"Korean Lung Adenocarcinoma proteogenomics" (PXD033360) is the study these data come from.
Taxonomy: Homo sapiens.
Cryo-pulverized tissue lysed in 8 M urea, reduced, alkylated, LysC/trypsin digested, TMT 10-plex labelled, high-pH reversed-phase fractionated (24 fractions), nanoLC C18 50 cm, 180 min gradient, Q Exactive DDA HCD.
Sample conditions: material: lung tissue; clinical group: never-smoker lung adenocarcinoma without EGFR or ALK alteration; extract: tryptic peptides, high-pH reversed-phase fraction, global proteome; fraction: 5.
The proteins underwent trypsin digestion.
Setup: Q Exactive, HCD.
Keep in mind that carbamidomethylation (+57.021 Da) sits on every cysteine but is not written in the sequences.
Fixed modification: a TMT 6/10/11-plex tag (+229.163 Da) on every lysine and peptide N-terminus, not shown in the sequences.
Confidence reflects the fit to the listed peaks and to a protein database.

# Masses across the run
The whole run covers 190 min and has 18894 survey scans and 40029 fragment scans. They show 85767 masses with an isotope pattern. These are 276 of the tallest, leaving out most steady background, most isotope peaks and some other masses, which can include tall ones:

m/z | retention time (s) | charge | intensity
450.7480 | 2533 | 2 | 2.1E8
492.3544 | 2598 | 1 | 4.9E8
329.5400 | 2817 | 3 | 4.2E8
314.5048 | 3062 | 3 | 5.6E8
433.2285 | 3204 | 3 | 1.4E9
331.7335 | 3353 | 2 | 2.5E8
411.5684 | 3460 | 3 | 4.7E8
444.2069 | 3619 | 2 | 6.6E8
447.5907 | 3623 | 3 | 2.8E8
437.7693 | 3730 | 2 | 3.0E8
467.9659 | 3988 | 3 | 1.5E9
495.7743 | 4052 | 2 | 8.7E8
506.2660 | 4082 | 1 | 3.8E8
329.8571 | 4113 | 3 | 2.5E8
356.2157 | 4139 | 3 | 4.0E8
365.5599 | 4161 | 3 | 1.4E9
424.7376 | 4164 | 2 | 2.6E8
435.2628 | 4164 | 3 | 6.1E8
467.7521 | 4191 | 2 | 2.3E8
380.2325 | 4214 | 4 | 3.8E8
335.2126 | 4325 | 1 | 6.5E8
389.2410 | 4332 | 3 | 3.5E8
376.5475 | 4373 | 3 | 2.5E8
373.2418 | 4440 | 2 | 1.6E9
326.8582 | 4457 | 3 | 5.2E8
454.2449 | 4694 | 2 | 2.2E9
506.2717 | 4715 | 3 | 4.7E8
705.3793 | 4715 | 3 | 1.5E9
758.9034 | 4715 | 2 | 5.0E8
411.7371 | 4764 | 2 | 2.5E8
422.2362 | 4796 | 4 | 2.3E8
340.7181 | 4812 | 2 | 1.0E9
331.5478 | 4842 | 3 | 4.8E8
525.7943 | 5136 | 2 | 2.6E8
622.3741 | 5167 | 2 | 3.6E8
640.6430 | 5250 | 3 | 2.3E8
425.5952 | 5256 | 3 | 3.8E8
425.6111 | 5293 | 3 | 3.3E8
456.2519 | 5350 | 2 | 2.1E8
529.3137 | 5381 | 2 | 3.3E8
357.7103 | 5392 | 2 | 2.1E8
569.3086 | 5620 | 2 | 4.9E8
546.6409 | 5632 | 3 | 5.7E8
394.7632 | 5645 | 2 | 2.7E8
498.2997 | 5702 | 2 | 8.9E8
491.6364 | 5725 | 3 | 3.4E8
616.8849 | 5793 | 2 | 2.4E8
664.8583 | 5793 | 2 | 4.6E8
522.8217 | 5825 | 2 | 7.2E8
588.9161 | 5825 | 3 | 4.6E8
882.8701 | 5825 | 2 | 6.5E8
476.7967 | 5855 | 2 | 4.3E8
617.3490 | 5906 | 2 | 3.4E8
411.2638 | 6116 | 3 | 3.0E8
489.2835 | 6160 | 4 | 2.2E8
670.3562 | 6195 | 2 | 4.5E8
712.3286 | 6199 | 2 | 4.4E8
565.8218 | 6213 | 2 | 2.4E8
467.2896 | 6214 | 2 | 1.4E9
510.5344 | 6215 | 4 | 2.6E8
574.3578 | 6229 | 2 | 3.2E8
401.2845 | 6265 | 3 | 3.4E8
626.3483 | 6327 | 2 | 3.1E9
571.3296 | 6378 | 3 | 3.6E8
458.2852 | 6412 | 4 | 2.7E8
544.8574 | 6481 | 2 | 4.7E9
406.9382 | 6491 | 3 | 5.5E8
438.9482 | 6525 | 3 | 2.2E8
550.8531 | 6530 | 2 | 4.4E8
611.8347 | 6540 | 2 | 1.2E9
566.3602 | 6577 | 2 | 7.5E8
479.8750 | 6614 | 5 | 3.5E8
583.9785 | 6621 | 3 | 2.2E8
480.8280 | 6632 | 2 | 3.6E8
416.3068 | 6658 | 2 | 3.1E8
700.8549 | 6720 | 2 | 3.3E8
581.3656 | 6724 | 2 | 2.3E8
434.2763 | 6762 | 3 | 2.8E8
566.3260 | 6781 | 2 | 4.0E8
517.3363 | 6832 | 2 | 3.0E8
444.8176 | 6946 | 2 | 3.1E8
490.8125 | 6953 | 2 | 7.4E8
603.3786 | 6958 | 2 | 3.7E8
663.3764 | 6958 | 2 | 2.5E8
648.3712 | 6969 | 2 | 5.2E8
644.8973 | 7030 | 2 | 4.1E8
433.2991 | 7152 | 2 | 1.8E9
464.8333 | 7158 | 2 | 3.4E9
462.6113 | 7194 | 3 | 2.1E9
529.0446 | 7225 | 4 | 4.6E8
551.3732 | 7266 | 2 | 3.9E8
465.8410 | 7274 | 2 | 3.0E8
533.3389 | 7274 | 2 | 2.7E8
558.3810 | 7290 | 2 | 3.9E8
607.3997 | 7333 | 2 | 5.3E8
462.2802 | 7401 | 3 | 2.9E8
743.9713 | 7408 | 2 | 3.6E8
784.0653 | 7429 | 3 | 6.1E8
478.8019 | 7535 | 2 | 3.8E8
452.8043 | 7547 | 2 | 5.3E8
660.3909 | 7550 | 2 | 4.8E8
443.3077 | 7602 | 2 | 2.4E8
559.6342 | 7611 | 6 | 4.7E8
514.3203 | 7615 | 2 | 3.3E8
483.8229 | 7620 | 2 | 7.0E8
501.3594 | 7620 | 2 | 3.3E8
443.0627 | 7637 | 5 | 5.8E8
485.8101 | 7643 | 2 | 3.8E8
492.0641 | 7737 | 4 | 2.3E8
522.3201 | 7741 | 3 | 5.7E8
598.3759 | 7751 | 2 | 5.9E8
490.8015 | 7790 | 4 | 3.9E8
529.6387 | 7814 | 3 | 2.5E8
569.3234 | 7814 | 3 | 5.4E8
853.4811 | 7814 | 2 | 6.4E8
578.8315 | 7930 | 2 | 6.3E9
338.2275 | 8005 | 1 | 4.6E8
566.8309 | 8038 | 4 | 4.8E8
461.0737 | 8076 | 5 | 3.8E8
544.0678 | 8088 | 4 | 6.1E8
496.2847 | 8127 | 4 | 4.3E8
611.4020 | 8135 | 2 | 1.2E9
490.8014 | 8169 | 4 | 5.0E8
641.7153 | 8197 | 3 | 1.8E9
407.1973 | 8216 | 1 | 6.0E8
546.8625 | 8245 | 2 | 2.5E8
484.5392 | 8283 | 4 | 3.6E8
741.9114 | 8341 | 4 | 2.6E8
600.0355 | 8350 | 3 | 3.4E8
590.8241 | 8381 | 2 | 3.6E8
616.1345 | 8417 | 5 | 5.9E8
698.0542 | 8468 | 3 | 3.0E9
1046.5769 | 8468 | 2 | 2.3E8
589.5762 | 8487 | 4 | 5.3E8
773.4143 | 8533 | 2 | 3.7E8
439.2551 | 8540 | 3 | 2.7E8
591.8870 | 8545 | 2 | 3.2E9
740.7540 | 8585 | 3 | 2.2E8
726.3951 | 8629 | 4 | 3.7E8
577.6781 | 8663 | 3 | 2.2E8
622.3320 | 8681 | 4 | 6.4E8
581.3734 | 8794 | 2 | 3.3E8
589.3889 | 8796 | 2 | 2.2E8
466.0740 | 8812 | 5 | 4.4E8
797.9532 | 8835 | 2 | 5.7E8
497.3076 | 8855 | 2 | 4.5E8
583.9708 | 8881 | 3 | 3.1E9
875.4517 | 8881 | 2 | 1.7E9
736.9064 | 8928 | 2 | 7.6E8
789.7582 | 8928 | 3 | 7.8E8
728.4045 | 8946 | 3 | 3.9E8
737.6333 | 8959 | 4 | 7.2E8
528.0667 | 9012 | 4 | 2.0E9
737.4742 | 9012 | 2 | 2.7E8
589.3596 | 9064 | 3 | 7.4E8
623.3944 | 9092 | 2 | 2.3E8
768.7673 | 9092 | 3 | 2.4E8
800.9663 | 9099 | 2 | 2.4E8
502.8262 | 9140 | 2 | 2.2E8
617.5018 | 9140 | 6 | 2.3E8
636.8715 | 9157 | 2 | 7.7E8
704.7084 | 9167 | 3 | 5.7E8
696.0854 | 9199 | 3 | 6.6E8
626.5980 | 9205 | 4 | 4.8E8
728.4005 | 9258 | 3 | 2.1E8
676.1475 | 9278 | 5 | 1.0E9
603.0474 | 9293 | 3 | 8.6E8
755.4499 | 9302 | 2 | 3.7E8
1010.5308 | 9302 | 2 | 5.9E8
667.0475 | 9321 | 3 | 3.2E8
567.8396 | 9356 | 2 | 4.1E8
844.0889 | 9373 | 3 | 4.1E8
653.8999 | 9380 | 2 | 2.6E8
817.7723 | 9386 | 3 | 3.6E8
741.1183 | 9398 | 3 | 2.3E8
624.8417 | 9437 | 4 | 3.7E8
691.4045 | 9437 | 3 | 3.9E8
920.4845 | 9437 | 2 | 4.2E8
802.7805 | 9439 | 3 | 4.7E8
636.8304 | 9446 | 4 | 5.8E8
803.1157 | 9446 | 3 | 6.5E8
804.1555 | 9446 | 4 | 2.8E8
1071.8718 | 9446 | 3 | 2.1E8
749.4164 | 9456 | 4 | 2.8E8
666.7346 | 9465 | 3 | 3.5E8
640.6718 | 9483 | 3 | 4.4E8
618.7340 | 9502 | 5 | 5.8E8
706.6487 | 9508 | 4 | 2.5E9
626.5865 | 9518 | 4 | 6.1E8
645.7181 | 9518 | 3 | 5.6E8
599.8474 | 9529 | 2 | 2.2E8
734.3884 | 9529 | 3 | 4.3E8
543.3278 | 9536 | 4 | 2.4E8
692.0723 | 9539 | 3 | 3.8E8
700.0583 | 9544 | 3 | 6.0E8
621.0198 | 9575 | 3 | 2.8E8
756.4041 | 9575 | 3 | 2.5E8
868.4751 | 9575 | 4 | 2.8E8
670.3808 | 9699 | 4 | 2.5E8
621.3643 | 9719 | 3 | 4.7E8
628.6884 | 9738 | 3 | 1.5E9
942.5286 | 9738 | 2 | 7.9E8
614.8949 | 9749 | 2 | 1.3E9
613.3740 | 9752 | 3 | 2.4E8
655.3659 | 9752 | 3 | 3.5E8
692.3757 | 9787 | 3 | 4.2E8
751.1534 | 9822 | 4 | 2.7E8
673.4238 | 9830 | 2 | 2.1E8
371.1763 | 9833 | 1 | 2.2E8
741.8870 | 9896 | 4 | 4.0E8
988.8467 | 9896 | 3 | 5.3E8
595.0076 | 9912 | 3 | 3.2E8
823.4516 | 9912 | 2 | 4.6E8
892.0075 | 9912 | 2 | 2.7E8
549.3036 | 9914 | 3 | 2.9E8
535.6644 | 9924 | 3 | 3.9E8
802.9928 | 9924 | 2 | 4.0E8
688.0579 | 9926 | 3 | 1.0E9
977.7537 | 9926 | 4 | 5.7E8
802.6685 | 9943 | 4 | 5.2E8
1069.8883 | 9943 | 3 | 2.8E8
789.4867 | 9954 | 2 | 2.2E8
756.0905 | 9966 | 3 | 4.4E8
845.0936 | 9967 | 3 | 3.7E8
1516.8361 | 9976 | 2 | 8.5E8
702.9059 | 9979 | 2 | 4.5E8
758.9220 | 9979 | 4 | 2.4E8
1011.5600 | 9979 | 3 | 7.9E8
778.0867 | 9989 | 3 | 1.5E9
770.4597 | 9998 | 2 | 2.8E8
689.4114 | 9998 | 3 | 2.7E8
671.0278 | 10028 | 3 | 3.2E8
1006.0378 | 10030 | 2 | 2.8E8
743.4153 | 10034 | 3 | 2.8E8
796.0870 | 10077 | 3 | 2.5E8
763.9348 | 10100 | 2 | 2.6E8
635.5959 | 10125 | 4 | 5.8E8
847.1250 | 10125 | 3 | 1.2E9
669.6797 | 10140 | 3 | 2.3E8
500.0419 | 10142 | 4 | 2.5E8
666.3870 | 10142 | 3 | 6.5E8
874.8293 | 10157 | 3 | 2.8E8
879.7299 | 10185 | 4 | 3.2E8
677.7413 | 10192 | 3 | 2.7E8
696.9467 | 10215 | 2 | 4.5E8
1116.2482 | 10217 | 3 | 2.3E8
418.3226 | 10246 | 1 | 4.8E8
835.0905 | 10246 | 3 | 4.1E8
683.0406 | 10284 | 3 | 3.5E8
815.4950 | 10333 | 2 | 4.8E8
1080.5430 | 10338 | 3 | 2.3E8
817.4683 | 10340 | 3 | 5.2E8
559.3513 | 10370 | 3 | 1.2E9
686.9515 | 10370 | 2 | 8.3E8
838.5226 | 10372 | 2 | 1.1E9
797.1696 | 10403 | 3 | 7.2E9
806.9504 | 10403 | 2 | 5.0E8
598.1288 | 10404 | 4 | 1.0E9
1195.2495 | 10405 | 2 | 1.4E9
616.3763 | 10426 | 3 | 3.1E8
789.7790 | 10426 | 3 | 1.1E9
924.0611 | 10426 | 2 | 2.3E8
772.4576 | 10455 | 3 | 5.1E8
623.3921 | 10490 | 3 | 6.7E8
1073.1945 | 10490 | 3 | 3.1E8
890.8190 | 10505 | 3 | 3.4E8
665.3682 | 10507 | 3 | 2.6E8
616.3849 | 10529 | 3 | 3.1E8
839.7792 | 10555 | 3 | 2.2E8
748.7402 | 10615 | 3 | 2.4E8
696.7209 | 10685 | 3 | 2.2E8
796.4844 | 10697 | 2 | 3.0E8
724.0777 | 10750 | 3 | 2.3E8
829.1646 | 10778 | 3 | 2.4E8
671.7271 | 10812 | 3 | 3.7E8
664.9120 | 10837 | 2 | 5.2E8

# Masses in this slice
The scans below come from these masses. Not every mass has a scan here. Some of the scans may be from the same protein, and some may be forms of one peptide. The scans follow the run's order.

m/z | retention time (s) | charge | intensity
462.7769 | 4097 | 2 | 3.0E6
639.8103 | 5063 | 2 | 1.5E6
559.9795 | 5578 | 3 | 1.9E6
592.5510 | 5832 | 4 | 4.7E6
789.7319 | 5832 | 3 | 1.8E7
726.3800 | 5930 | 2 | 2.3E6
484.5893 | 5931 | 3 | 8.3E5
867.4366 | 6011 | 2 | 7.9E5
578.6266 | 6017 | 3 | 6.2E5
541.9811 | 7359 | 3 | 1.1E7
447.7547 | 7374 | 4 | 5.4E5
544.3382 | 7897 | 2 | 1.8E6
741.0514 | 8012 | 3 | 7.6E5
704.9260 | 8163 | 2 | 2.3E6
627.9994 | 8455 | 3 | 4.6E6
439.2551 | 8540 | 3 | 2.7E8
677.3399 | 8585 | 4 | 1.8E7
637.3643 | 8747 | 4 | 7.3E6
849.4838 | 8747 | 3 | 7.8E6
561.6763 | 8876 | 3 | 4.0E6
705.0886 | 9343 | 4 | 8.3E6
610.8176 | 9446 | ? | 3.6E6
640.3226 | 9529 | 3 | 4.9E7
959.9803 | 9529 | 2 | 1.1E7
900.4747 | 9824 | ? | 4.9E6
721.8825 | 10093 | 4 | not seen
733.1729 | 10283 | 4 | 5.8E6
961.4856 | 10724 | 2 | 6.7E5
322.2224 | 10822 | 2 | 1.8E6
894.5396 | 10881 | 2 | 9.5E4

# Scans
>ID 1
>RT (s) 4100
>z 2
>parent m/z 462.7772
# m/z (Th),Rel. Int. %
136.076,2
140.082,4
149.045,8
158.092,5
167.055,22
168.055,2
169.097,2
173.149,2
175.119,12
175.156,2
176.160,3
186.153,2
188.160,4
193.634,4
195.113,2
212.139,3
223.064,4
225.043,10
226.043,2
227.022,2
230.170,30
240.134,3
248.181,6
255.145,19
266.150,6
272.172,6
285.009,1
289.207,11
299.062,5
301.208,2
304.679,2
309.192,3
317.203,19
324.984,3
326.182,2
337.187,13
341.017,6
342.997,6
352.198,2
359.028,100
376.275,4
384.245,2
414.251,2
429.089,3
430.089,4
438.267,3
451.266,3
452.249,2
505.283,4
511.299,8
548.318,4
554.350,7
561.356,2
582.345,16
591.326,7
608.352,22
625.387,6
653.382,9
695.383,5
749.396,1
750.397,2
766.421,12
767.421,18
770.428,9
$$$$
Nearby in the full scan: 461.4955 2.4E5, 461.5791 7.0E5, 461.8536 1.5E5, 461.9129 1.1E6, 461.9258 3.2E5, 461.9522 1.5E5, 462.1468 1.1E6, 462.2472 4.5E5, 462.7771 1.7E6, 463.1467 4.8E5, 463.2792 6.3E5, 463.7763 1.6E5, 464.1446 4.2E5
Assigned peaks:
158.092 → y1-NH3
175.119 → y1
230.170 → cleaved tag
240.134 → int APA
266.150 → int PPA
289.207 → a1
304.679 → y6++
317.203 → b1
326.182 → y3-NH3
337.187 → int PAPA
414.251 → b2
554.350 → a4
582.345 → b4
591.326 → y6-NH3
608.352 → y6
Best hit: SPPAPAR
Probability: 60%
Other possibilities: SPPAAPR (30%)
Source protein: OTU domain-containing protein 7A (OTUD7A, Q8TE49) (or a close relative), if the peptide is right

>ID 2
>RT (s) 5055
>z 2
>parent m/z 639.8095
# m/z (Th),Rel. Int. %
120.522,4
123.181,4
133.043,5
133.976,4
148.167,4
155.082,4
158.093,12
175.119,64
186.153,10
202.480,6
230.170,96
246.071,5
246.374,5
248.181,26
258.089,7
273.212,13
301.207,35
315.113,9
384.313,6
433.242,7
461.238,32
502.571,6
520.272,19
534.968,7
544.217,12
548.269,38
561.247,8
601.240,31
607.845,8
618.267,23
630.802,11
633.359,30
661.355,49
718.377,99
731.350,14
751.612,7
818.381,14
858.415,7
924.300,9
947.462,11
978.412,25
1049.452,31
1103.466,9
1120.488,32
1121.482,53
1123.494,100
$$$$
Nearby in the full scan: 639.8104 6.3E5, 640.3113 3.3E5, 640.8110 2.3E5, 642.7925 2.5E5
Assigned peaks:
133.043 → imm(C(cam))
155.082 → int GP
158.093 → y1-NH3
175.119 → y1
230.170 → cleaved tag
258.089 → int PC
273.212 → a1
301.207 → b1
315.113 → int GPC
433.242 → a2
461.238 → b2
520.272 → a3
544.217 → y4-NH3
548.269 → b3
561.247 → y4
601.240 → y5-NH3
618.267 → y5
630.802 → prec-H2O++
633.359 → a4
661.355 → b4
718.377 → b5
731.350 → y6
818.381 → y7
978.412 → y8
Best hit: ACSLGPCER
Probability: 99%
Other possibilities: -
Source protein: ADAMTS-like protein 4 (ADAMTSL4, Q6UY14)

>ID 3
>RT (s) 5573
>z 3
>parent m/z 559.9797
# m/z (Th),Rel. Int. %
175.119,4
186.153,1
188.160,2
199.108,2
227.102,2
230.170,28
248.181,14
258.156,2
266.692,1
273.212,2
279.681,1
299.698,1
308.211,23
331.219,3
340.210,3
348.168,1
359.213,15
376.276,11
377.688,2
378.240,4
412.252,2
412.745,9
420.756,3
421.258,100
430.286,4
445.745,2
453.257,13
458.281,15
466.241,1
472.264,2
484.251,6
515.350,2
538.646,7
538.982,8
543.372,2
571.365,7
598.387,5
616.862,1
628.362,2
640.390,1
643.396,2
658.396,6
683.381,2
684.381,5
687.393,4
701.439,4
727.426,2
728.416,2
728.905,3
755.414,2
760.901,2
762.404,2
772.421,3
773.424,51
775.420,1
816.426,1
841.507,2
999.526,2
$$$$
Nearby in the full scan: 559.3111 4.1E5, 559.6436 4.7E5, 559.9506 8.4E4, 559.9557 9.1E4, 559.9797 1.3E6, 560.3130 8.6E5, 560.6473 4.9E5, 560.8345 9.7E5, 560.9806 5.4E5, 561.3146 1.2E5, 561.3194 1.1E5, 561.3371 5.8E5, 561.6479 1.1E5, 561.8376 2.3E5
Assigned peaks:
230.170 → cleaved tag
266.692 → y2++
308.211 → y3-CH4SO++
331.219 → a1
340.210 → y3++
359.213 → b1
376.276 → y1
421.258 → y5-CH4SO++
430.286 → a2
453.257 → y5++
458.281 → b2
515.350 → y2-NH3
538.646 → prec-CH4SO+++
538.982 → prec-CH4SO+++ 13C
543.372 → a3
571.365 → b3
640.390 → b4-H2O
658.396 → b4
755.414 → b5-H2O
773.424 → b5
841.507 → y5-CH4SO
999.526 → b7
Best hit: EVLSDPEM(+15.99)RK
Probability: 99%
Other possibilities: -
Source protein: DnaJ homolog subfamily C member 3 (DNAJC3, Q13217)

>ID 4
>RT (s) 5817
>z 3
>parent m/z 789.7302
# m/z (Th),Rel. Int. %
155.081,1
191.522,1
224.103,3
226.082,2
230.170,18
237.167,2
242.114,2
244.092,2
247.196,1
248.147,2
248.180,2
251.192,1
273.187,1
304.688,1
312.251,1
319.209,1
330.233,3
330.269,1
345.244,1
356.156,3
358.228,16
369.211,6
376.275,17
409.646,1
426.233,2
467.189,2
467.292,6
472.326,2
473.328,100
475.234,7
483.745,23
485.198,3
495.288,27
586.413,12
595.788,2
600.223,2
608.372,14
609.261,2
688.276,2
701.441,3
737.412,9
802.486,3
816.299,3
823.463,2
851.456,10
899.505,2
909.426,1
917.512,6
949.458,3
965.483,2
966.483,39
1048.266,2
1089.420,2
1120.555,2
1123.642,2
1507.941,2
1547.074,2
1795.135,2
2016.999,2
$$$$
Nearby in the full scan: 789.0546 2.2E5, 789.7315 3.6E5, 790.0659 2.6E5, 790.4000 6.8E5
Assigned peaks:
155.081 → int PG
224.103 → int PGS-H2O
226.082 → int EN-H2O
230.170 → cleaved tag
237.167 → y2++
242.114 → int PGS
244.092 → int EN
248.147 → b2++
304.688 → b3++
330.233 → a1
356.156 → int PGSN
358.228 → b1
369.211 → b4++
376.275 → y1
426.233 → b5++
467.292 → a2
473.328 → y2
475.234 → b6-NH3++
483.745 → b6++
485.198 → int PGSNE
495.288 → b2
586.413 → y3
595.788 → b9-NH3++
600.223 → int PGSNED
608.372 → b3
701.441 → y4
737.412 → b4
802.486 → y5
823.463 → a5
851.456 → b5
899.505 → y6-H2O
917.512 → y6
949.458 → b6-NH3
966.483 → b6
1120.555 → b8
Best hit: QHLENDPGSNEDTDIPK
Probability: 99%
Other possibilities: -
Source protein: Thioredoxin-like protein 1 (TXNL1, O43396)

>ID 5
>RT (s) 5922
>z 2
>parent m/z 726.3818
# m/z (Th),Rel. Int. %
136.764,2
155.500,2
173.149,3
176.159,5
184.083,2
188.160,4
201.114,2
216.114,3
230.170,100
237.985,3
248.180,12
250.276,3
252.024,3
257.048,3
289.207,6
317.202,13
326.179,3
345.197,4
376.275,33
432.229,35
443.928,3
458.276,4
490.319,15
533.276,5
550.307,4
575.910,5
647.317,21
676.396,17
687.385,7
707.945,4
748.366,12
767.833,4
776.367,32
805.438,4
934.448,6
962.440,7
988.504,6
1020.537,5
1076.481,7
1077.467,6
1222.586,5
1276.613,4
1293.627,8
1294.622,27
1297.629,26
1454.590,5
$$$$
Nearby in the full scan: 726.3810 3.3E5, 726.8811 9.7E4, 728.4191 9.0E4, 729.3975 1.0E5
Assigned peaks:
230.170 → cleaved tag
289.207 → a1
317.202 → b1
376.275 → y1
432.229 → b2
490.319 → y2
533.276 → b3
647.317 → b4
676.396 → y3
748.366 → a5
776.367 → b5
805.438 → y4
934.448 → a6
962.440 → b6
1020.537 → y6
1076.481 → b7
Best hit: SDTNEWNK
Probability: 99%
Other possibilities: -
Source protein: Ankycorbin (RAI14, Q9P0K7)

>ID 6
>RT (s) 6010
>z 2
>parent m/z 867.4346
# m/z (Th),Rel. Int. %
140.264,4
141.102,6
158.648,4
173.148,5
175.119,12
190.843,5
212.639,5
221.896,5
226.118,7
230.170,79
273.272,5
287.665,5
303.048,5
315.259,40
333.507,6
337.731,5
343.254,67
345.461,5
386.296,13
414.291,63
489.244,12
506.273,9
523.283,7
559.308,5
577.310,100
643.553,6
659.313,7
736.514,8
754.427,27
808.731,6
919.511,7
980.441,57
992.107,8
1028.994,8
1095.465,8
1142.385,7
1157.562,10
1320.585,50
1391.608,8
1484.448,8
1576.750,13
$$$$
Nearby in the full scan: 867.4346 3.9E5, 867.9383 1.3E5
Assigned peaks:
175.119 → y1
226.118 → int PQ
230.170 → cleaved tag
315.259 → a1
343.254 → b1
386.296 → a2
414.291 → b2
489.244 → y4-NH3
506.273 → y4
577.310 → y5
754.427 → b5
980.441 → y10
1095.465 → y11
1157.562 → b10
1320.585 → y13
1391.608 → y14
Best hit: LAPQN(+0.98)GGSSDAPAYR
Probability: 99%
Other possibilities: -
Source protein: Torsin-1A-interacting protein 1 (TOR1AIP1, Q5JTV8)

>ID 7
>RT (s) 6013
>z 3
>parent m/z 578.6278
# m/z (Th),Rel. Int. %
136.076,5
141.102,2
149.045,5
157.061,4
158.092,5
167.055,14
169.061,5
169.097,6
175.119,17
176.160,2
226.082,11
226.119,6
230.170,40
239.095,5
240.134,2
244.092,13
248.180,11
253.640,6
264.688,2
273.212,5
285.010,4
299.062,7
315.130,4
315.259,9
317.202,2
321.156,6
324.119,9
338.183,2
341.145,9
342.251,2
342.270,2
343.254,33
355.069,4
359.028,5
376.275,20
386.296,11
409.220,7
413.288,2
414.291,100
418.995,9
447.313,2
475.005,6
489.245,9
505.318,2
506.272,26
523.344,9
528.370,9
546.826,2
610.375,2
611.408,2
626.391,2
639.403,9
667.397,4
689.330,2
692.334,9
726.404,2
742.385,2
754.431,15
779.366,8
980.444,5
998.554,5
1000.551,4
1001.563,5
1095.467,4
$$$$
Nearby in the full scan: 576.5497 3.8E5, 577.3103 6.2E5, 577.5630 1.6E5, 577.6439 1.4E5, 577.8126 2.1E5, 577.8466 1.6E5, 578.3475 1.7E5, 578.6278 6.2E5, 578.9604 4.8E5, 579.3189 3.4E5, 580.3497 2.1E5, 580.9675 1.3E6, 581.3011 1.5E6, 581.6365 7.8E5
Same neutral mass as scan 6, in a different charge state and at about the same time. Shared peaks include scan 6's b1, b2, b5, y1, y4, y10 and y11.
Assigned peaks:
136.076 → imm(Y)
141.102 → int AP-CO
158.092 → y1-NH3
169.097 → int AP
175.119 → y1
226.119 → int PQ
230.170 → cleaved tag
240.134 → int APA
244.092 → int QN(+0.98)
253.640 → y4++
315.259 → a1
321.156 → y2-NH3
338.183 → y2
341.145 → int PQN(+0.98)
343.254 → b1
386.296 → a2
409.220 → y3
414.291 → b2
489.245 → y4-NH3
506.272 → y4
611.408 → a4
639.403 → b4
692.334 → y6
754.431 → b5
779.366 → y7
980.444 → y10
1095.467 → y11
Best hit: LAPQN(+0.98)GGSSDAPAYR
Probability: 99%
Other possibilities: -
Source protein: Torsin-1A-interacting protein 1 (TOR1AIP1, Q5JTV8)

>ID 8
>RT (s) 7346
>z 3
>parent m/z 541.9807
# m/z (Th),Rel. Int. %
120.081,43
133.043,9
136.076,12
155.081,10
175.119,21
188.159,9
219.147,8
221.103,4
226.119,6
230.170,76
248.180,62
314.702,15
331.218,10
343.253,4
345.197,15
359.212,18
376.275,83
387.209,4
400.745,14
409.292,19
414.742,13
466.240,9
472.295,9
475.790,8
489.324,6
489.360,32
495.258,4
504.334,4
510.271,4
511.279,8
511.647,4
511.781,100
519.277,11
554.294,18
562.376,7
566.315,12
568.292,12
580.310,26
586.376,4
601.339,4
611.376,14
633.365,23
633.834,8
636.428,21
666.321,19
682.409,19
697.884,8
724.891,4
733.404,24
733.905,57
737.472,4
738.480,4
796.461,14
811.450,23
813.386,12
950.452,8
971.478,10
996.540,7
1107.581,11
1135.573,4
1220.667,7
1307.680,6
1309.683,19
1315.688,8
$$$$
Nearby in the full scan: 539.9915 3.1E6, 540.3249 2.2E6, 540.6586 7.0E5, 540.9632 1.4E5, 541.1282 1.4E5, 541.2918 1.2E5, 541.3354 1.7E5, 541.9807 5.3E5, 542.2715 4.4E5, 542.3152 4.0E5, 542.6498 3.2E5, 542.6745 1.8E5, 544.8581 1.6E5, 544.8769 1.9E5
Assigned peaks:
120.081 → imm(F)
133.043 → imm(C(cam))
230.170 → cleaved tag
314.702 → b3++
331.218 → a1
359.212 → b1
376.275 → y1
414.742 → b5++
472.295 → b2
489.360 → y2
568.292 → b7++
611.376 → b3-NH3
633.365 → y8++
636.428 → y3
682.409 → b4-NH3
796.461 → y4
811.450 → b5-NH3
971.478 → b6-NH3
996.540 → y6
1107.581 → a7
1135.573 → b7
Best hit: ELRAECFIK
Probability: 99%
Other possibilities: -
Source protein: DnaJ homolog subfamily C member 3 (DNAJC3, Q13217)

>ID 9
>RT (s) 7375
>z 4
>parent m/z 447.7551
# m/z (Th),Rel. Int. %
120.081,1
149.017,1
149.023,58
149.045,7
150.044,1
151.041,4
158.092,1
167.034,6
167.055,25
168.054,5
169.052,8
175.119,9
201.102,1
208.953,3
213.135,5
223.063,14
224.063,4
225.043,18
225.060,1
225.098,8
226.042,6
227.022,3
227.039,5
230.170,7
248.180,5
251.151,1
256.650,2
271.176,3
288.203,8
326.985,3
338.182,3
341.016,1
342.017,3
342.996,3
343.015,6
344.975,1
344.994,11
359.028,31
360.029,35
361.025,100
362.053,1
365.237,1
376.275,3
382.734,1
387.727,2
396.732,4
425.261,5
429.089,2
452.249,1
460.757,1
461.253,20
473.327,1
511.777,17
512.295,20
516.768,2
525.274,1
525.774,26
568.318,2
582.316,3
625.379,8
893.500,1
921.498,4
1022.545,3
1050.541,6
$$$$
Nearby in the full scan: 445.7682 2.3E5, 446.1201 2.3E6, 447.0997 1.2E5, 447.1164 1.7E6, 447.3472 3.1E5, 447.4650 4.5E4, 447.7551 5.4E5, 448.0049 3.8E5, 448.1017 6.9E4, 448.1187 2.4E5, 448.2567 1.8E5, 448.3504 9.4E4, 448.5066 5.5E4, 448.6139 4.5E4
Assigned peaks:
120.081 → imm(F)
158.092 → y1-NH3
175.119 → y1
213.135 → y3++
230.170 → cleaved tag
256.650 → y4++
271.176 → y2-NH3
288.203 → y2
338.182 → int LSH
387.727 → b5-H2O++
396.732 → b5++
425.261 → y3
452.249 → b6-H2O++
461.253 → b6++
512.295 → y4
516.768 → b7-H2O++
525.774 → b7++
582.316 → b8++
625.379 → y5
893.500 → a6
921.498 → b6
1022.545 → a7
1050.541 → b7
Best hit: RFATSEELLSHLR
Probability: 99%
Other possibilities: -
Source protein: Zinc finger protein 503 (ZNF503, Q96F45) (or a close relative)

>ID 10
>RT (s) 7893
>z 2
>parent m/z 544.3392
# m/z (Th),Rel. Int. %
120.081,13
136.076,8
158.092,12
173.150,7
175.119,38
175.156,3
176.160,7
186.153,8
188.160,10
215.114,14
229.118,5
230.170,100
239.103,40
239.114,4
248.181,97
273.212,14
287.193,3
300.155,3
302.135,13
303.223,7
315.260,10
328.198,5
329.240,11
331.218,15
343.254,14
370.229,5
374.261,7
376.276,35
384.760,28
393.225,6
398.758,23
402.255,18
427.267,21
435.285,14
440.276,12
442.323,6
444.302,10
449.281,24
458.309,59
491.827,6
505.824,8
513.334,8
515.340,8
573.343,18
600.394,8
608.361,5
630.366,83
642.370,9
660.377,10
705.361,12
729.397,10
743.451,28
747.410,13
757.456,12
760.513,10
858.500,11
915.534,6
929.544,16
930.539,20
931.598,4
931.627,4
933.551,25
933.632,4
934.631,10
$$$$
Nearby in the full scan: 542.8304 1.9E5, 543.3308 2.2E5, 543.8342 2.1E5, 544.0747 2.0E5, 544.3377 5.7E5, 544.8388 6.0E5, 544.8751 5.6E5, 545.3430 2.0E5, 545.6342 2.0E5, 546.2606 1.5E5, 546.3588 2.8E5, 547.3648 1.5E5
Assigned peaks:
158.092 → y1-NH3
175.119 → y1
215.114 → y2-NH3
230.170 → cleaved tag
300.155 → int AID
303.223 → a1
328.198 → y3-NH3
331.218 → b1
370.229 → y7-H2O++
374.261 → a2
402.255 → b2
458.309 → y4
515.340 → b3
630.366 → b4
743.451 → b5
757.456 → y7
Best hit: TAIDLIGR
Probability: 99%
Other possibilities: -
Source protein: WD repeat-containing protein 7 (WDR7, Q9Y4E6)

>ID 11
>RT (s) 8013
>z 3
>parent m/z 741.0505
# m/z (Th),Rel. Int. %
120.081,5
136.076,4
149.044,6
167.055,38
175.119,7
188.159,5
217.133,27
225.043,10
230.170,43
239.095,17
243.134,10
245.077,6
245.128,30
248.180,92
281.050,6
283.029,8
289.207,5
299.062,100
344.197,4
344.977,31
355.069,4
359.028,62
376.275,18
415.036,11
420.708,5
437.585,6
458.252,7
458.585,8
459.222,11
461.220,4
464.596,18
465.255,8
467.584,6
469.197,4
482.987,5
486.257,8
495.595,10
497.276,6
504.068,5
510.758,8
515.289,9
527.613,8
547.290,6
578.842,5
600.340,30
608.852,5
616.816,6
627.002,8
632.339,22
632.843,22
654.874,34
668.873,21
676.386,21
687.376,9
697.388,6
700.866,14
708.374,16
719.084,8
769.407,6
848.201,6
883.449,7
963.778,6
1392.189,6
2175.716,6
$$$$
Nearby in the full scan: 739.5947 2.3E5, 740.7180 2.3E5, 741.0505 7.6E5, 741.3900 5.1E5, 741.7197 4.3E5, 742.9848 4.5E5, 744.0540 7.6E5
Assigned peaks: no ion series assigned
Best hit: none found

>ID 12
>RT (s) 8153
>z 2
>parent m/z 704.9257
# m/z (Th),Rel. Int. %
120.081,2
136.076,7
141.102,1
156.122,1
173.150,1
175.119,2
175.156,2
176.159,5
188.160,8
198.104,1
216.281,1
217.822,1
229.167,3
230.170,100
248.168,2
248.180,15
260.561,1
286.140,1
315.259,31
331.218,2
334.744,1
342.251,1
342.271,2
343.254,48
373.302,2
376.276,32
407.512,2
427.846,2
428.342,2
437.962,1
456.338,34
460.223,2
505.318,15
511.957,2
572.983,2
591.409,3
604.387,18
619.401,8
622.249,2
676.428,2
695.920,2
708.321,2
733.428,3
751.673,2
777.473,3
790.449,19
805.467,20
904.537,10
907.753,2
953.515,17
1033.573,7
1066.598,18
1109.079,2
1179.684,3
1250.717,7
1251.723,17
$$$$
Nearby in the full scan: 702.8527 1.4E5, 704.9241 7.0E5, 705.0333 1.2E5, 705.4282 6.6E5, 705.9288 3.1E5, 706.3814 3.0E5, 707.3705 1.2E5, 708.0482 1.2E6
Assigned peaks:
136.076 → imm(Y)
230.170 → cleaved tag
286.140 → int GEV
315.259 → a1
343.254 → b1
376.276 → y1
428.342 → a2
456.338 → b2
505.318 → y2
591.409 → a3
604.387 → y3
619.401 → b3
676.428 → b4
695.920 → prec-H2O++
733.428 → y4
777.473 → a5
790.449 → y5
805.467 → b5
904.537 → b6
953.515 → y6
1033.573 → b7
1066.598 → y7
Best hit: ILYGEVEK
Probability: 99%
Other possibilities: -
Source protein: Methionine adenosyltransferase 2 subunit beta (MAT2B, Q9NZL9)

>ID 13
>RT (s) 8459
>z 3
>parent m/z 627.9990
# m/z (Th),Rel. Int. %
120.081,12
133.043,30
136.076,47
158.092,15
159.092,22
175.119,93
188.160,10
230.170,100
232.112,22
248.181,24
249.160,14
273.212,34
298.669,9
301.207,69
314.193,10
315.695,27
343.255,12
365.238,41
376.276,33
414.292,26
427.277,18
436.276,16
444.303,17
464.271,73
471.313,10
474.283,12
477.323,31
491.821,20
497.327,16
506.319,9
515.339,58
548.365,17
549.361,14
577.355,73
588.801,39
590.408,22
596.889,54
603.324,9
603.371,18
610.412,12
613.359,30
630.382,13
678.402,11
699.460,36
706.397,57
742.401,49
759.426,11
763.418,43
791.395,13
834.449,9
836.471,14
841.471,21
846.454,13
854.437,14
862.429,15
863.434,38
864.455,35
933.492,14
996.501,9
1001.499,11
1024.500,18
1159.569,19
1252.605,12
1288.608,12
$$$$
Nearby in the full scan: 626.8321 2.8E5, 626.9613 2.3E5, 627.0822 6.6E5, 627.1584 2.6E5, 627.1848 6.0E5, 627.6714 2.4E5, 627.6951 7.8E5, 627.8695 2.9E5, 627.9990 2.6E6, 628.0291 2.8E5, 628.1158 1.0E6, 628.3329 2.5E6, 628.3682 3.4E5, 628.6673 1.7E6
Assigned peaks:
133.043 → imm(C(cam))
136.076 → imm(Y)
158.092 → y1-NH3
159.092 → imm(W)
175.119 → y1
230.170 → cleaved tag
273.212 → a1
301.207 → b1
314.193 → y2-NH3
315.695 → y4++
427.277 → y3-NH3
436.276 → a2
444.303 → y3
464.271 → b2
549.361 → a3
577.355 → b3
588.801 → y9++
613.359 → y4-NH3
630.382 → y4
678.402 → a4
706.397 → b4
742.401 → y5-NH3
759.426 → y5
763.418 → b5
791.395 → y12++
841.471 → y6-NH3
846.454 → b6-H2O
854.437 → b12++
996.501 → a7
1001.499 → y7-NH3
1024.500 → b7
1159.569 → y9-NH3
1252.605 → b9
1288.608 → y10-NH3
Best hit: AYLEGTCVEWLRR
Probability: 99%
Other possibilities: -
Source protein: HLA class I histocompatibility antigen, C alpha chain (HLA-C, P10321)

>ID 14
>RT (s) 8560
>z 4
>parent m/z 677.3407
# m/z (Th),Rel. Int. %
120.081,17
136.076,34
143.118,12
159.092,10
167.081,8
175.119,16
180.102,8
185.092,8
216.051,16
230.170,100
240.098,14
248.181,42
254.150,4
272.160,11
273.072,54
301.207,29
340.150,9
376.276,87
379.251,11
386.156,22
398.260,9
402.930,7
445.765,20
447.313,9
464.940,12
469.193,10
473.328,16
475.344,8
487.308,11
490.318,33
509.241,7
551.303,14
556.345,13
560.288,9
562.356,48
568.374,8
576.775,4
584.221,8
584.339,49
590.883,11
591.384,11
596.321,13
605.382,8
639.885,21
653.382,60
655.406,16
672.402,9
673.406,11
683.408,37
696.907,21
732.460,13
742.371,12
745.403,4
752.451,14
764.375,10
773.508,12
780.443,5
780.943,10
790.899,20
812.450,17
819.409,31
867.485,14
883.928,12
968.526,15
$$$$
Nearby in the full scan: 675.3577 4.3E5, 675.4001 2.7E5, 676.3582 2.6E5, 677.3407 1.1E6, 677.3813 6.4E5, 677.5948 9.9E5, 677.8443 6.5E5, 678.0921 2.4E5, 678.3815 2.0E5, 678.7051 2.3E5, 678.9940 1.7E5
Assigned peaks:
136.076 → imm(Y)
159.092 → imm(W)
230.170 → cleaved tag
301.207 → b1
376.276 → y1
398.260 → b2
445.765 → y5++
487.308 → y2-NH3
556.345 → a3
584.339 → b3
596.321 → y7++
605.382 → y3
683.408 → b4
742.371 → y9++
790.899 → y10++
812.450 → b5
819.409 → y11++
883.928 → y12++
Best hit: APWVEQEGPEYWDRETQK
Probability: 90%
Other possibilities: -
Source protein: HLA class I histocompatibility antigen, C alpha chain (HLA-C, P10321)

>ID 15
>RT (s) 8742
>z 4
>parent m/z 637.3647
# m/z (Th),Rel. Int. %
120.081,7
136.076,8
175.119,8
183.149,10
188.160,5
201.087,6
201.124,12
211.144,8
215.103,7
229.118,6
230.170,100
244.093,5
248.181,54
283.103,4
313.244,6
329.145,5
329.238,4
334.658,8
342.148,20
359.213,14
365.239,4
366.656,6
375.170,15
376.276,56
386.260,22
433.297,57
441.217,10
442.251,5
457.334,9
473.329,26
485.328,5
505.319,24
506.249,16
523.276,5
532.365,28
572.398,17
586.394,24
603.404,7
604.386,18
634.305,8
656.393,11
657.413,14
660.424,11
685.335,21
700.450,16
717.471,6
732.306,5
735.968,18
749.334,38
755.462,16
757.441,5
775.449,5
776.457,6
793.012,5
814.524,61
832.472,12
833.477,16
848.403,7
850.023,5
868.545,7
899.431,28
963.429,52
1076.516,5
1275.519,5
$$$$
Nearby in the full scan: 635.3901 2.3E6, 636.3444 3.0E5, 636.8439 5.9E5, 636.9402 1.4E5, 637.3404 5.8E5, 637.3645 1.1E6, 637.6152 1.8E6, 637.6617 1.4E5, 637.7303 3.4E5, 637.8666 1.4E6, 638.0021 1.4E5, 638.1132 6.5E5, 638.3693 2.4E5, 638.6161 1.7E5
Assigned peaks:
230.170 → cleaved tag
359.213 → b1
376.276 → y1
442.251 → b2-CH4SO
505.319 → y2
506.249 → b2
586.394 → y6++
604.386 → y3
634.305 → b3
657.413 → int AEVK
685.335 → b4-CH4SO
700.450 → y8++
717.471 → y4
732.306 → b4-NH3
735.968 → y9++
749.334 → b4
814.524 → y5
848.403 → b5
850.023 → y11++
899.431 → b6-CH4SO
963.429 → b6
1076.516 → b7
Best hit: EM(+15.99)QDVDLAEVKPLVEK
Probability: 99%
Other possibilities: -
Source protein: Protein NDRG1 (NDRG1, Q92597)

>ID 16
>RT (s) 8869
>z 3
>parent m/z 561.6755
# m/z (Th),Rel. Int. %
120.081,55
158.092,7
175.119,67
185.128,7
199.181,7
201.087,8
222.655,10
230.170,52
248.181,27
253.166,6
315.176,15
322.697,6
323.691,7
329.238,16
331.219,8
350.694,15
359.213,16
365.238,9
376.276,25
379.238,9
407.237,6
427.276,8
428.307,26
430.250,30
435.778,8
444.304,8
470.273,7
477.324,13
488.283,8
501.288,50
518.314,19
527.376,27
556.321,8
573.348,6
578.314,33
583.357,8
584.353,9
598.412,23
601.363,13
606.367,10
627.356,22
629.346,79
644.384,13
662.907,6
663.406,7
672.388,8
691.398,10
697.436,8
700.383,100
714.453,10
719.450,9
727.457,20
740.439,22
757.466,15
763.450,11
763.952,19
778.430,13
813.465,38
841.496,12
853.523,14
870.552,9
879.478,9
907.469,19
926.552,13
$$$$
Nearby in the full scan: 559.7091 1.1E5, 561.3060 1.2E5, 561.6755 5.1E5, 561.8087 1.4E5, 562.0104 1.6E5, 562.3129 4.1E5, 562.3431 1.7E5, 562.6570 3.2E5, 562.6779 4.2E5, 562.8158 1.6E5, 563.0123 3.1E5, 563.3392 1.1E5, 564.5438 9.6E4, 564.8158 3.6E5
Assigned peaks:
158.092 → y1-NH3
175.119 → y1
185.128 → int AL
201.087 → int AE
222.655 → y3++
230.170 → cleaved tag
322.697 → y5++
331.219 → y2
359.213 → b1
379.238 → y6++
427.276 → y3-NH3
430.250 → b2
435.778 → y7++
444.304 → y3
470.273 → int AELR
501.288 → b3
556.321 → y4-NH3
573.348 → y4
583.357 → y10-NH3++
627.356 → y5-NH3
629.346 → b4
644.384 → y5
662.907 → y12++
663.406 → y12++ 13C
672.388 → a5
700.383 → b5
740.439 → y6-NH3
757.466 → y6
813.465 → b6
853.523 → y7-NH3
870.552 → y7
926.552 → b7
Best hit: EAAQALLLAELRR
Probability: 99%
Other possibilities: -
Source protein: WD repeat-containing protein 7 (WDR7, Q9Y4E6)

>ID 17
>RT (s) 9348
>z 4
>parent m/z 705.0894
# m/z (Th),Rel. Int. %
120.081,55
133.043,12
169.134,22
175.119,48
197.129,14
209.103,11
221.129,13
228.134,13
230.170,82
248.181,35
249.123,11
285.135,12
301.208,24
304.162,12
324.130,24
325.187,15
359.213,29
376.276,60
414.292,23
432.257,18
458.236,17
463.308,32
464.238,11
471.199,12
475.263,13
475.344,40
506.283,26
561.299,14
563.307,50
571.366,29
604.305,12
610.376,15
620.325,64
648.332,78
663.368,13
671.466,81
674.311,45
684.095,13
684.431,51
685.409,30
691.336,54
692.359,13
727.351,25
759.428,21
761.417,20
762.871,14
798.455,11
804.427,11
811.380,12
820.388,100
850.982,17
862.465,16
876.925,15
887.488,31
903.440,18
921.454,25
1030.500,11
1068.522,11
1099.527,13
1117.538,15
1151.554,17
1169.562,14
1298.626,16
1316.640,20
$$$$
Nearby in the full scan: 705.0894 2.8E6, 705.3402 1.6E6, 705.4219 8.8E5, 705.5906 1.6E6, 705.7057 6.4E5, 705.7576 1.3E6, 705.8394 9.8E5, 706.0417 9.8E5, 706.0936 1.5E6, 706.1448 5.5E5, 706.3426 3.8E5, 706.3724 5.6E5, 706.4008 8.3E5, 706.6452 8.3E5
Assigned peaks: no ion series assigned
Best hit: none found

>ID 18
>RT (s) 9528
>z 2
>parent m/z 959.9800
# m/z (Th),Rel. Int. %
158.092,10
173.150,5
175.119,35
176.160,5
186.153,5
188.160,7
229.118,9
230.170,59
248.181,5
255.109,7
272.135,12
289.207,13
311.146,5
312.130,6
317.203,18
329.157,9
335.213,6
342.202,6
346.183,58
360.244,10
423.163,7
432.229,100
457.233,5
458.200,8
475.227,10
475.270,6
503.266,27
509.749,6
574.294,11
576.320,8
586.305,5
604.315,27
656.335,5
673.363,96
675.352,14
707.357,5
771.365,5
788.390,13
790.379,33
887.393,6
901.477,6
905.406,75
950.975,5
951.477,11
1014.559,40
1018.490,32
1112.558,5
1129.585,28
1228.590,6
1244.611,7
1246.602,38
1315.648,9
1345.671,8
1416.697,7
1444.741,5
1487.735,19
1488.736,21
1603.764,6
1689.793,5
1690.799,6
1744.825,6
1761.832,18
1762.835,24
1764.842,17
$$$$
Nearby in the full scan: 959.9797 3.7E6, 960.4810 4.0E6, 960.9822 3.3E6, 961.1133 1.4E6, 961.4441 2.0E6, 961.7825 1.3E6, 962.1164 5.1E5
Assigned peaks:
158.092 → y1-NH3
175.119 → y1
229.118 → int DL
230.170 → cleaved tag
272.135 → y2-NH3
289.207 → a1
317.203 → b1
329.157 → y3-NH3
342.202 → int DLI
346.183 → y3
432.229 → b2
457.233 → int DDLI
458.200 → y4-NH3
475.227 → y4
475.270 → a3
503.266 → b3
574.294 → y5
576.320 → a4
586.305 → b4-H2O
604.315 → b4
656.335 → y6-NH3
673.363 → y6
675.352 → b5
771.365 → y7-NH3
788.390 → y7
790.379 → b6
887.393 → b7-H2O
901.477 → y8
905.406 → b7
950.975 → prec-H2O++
951.477 → prec-NH3++
1014.559 → y9
1018.490 → b8
1112.558 → y10-NH3
1129.585 → y10
1228.590 → b10-H2O
1244.611 → y11
1246.602 → b10
1315.648 → y12
1345.671 → b11
1416.697 → y13
1444.741 → b12
1487.735 → y14
1488.736 → y14 13C
Best hit: SDATADDLIDVVEGNR
Probability: 99%
Other possibilities: -
Source protein: Developmentally-regulated GTP-binding protein 1 (DRG1, Q9Y295)

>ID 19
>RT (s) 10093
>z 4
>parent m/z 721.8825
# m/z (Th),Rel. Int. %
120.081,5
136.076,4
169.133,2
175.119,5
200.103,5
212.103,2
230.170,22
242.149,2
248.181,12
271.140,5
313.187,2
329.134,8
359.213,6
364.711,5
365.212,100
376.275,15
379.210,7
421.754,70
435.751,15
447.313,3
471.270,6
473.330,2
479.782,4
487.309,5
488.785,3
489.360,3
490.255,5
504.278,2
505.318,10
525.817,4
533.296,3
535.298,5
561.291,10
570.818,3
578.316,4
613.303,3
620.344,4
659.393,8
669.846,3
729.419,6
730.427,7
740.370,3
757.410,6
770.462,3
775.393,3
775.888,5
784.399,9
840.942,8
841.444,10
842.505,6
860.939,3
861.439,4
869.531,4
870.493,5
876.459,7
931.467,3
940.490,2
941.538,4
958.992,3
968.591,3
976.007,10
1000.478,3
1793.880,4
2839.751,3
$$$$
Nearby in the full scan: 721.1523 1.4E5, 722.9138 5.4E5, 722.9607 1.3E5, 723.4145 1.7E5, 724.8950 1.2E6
Assigned peaks:
136.076 → imm(Y)
230.170 → cleaved tag
271.140 → int AQA
313.187 → int IAQ
359.213 → b1
376.275 → y1
487.309 → y2-H2O
490.255 → b2
505.318 → y2
533.296 → a3
561.291 → b3
613.303 → y8++
620.344 → y3
669.846 → y9++
757.410 → b5-CH4SO
775.393 → y11-H2O++
775.888 → y11-NH3++
784.399 → y11++
840.942 → y12++
841.444 → y12++ 13C
870.493 → b6-CH4SO
876.459 → y13++
931.467 → y6-NH3
940.490 → y14++
941.538 → b7-CH4SO
976.007 → y15++
Best hit: EMAM(+15.99)LIAQALQTINYGRDDEK
Probability: 99%
Other possibilities: -
Source protein: Inositol monophosphatase 2 (IMPA2, O14732)

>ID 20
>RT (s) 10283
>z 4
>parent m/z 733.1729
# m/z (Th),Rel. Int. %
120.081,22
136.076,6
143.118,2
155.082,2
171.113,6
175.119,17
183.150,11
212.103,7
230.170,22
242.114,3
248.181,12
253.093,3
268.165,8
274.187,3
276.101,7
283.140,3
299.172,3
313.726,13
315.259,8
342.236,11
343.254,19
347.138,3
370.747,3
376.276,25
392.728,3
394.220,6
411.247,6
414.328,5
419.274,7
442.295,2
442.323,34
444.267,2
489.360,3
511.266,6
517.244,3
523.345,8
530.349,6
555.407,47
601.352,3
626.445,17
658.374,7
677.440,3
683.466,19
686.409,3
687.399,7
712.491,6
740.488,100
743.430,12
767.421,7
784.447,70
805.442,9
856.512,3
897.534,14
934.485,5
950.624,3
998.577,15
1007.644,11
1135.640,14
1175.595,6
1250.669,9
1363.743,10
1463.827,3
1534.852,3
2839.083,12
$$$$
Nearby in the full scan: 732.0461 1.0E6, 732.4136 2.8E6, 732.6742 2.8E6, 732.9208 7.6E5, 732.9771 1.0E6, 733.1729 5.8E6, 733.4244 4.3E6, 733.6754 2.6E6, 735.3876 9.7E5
Assigned peaks:
136.076 → imm(Y)
143.118 → int LG-CO
155.082 → int GP
171.113 → int LG
175.119 → y1
212.103 → int GGP
230.170 → cleaved tag
253.093 → int DH
268.165 → int GPL
274.187 → y2
276.101 → int M(+15.99)Q
283.140 → int AGGP
299.172 → int QAV
315.259 → a1
343.254 → b1
347.138 → int M(+15.99)QA
392.728 → y6++
394.220 → y3-NH3
411.247 → y3
414.328 → a2
442.323 → b2
511.266 → int PYLH
555.407 → b3
626.445 → b4
683.466 → b5
687.399 → y5
712.491 → a6
740.488 → b6
784.447 → y6
897.534 → y7
950.624 → b8
998.577 → y8
1007.644 → b9
1135.640 → y9
1250.669 → y10
1363.743 → y11
Best hit: LVLAGGPLGLM(+15.99)QAVLDHTIPYLHVR with an M+1 precursor
Probability: 98%
Other possibilities: -
Source protein: Isovaleryl-CoA dehydrogenase, mitochondrial (IVD, P26440)

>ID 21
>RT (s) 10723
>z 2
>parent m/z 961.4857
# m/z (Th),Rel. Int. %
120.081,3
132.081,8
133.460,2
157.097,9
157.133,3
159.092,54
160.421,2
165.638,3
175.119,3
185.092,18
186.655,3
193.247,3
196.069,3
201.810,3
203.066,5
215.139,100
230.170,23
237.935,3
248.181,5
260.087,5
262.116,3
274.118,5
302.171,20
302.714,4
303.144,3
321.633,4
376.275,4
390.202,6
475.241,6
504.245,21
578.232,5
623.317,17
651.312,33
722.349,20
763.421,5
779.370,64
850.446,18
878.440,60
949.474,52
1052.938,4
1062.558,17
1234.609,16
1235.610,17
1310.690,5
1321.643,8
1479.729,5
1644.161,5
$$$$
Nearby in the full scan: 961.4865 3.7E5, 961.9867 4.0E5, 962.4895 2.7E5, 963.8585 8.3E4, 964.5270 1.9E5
Assigned peaks:
120.081 → imm(F)
157.097 → int GV
159.092 → imm(W)
185.092 → int SP
203.066 → int DS
215.139 → y2
230.170 → cleaved tag
260.087 → int GDS
262.116 → int NF
274.118 → int SW
302.171 → y3
390.202 → b1
504.245 → b2
623.317 → a3
651.312 → b3
722.349 → b4
779.370 → b5
850.446 → a6
878.440 → b6
949.474 → b7
1062.558 → b8
1234.609 → b10
1235.610 → b10 13C
1321.643 → b11
Best hit: CNFAGVALGDSWISPV
Probability: 99%
Other possibilities: -
Source protein: Retinoid-inducible serine carboxypeptidase (SCPEP1, Q9HB40)

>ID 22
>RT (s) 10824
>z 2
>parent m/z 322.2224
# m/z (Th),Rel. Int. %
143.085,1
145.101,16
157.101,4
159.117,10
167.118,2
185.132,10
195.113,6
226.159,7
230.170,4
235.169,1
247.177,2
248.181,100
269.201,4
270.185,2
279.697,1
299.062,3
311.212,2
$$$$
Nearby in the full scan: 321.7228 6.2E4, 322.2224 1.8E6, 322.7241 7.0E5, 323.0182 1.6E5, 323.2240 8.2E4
Assigned peaks: no ion series assigned
Best hit: no reliable match

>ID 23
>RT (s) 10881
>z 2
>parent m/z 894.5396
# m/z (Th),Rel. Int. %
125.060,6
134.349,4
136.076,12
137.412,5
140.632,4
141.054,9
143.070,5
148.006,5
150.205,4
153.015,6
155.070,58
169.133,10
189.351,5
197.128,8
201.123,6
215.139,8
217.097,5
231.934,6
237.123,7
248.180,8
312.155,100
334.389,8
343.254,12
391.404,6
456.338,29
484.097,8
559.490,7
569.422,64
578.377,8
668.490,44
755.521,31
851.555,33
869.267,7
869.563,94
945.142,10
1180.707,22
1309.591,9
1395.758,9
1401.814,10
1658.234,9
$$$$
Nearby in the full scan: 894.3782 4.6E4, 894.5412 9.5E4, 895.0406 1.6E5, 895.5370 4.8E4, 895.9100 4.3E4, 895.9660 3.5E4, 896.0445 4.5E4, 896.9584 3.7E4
Assigned peaks: no ion series assigned
Best hit: unidentified

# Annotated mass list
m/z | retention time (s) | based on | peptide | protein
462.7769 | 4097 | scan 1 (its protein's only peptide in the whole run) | SPPAPAR (uncertain) | OTUD7A (or a close relative), if the peptide is right (rests on one peptide)
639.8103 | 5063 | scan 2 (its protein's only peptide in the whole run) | ACSLGPCER | ADAMTSL4 (rests on one peptide)
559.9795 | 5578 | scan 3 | EVLSDPEM(+15.99)RK | DNAJC3
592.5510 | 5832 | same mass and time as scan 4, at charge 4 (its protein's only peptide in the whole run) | QHLENDPGSNEDTDIPK | TXNL1 (rests on one peptide)
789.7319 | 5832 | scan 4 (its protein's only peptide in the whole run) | QHLENDPGSNEDTDIPK | TXNL1 (rests on one peptide)
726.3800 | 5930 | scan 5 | SDTNEWNK | RAI14
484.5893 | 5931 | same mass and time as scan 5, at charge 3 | SDTNEWNK | RAI14
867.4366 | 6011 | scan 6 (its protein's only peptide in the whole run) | LAPQN(+0.98)GGSSDAPAYR | TOR1AIP1 (rests on one peptide)
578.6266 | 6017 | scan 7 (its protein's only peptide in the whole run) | LAPQN(+0.98)GGSSDAPAYR | TOR1AIP1 (rests on one peptide)
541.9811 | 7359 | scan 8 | ELRAECFIK | DNAJC3
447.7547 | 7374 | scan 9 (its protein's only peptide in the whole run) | RFATSEELLSHLR | ZNF503 (or a close relative) (rests on one peptide)
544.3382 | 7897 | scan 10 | TAIDLIGR | WDR7
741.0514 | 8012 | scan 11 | unknown | -
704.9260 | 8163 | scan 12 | ILYGEVEK | MAT2B
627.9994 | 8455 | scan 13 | AYLEGTCVEWLRR | HLA-C
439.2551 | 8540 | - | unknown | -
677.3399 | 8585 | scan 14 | APWVEQEGPEYWDRETQK | HLA-C
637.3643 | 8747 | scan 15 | EM(+15.99)QDVDLAEVKPLVEK | NDRG1
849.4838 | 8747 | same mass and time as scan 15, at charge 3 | EM(+15.99)QDVDLAEVKPLVEK | NDRG1
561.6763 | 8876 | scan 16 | EAAQALLLAELRR | WDR7
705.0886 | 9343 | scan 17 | unknown | -
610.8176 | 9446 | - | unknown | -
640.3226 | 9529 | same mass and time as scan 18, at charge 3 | SDATADDLIDVVEGNR | DRG1
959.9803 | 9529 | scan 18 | SDATADDLIDVVEGNR | DRG1
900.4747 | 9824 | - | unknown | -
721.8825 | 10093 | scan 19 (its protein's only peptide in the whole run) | EMAM(+15.99)LIAQALQTINYGRDDEK | IMPA2 (rests on one peptide)
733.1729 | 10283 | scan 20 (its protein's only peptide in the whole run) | LVLAGGPLGLM(+15.99)QAVLDHTIPYLHVR with an M+1 precursor | IVD (rests on one peptide)
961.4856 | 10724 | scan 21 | CNFAGVALGDSWISPV | SCPEP1
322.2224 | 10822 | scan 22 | unknown | -
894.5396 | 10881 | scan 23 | unknown | -

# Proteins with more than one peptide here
- Scans 3 and 8: 2 peptides of DnaJ homolog subfamily C member 3 (DNAJC3, Q13217). These scans cover residues 192-200 and 447-456 of its 504 residues.
- Scans 10 and 16: 2 peptides of WD repeat-containing protein 7 (WDR7, Q9Y4E6). These scans cover residues 1025-1037 and 1200-1207 of its 1490 residues.
- Scans 13 and 14: 2 peptides of HLA class I histocompatibility antigen, C alpha chain (HLA-C, P10321). These scans cover residues 73-90 and 182-194 of its 366 residues.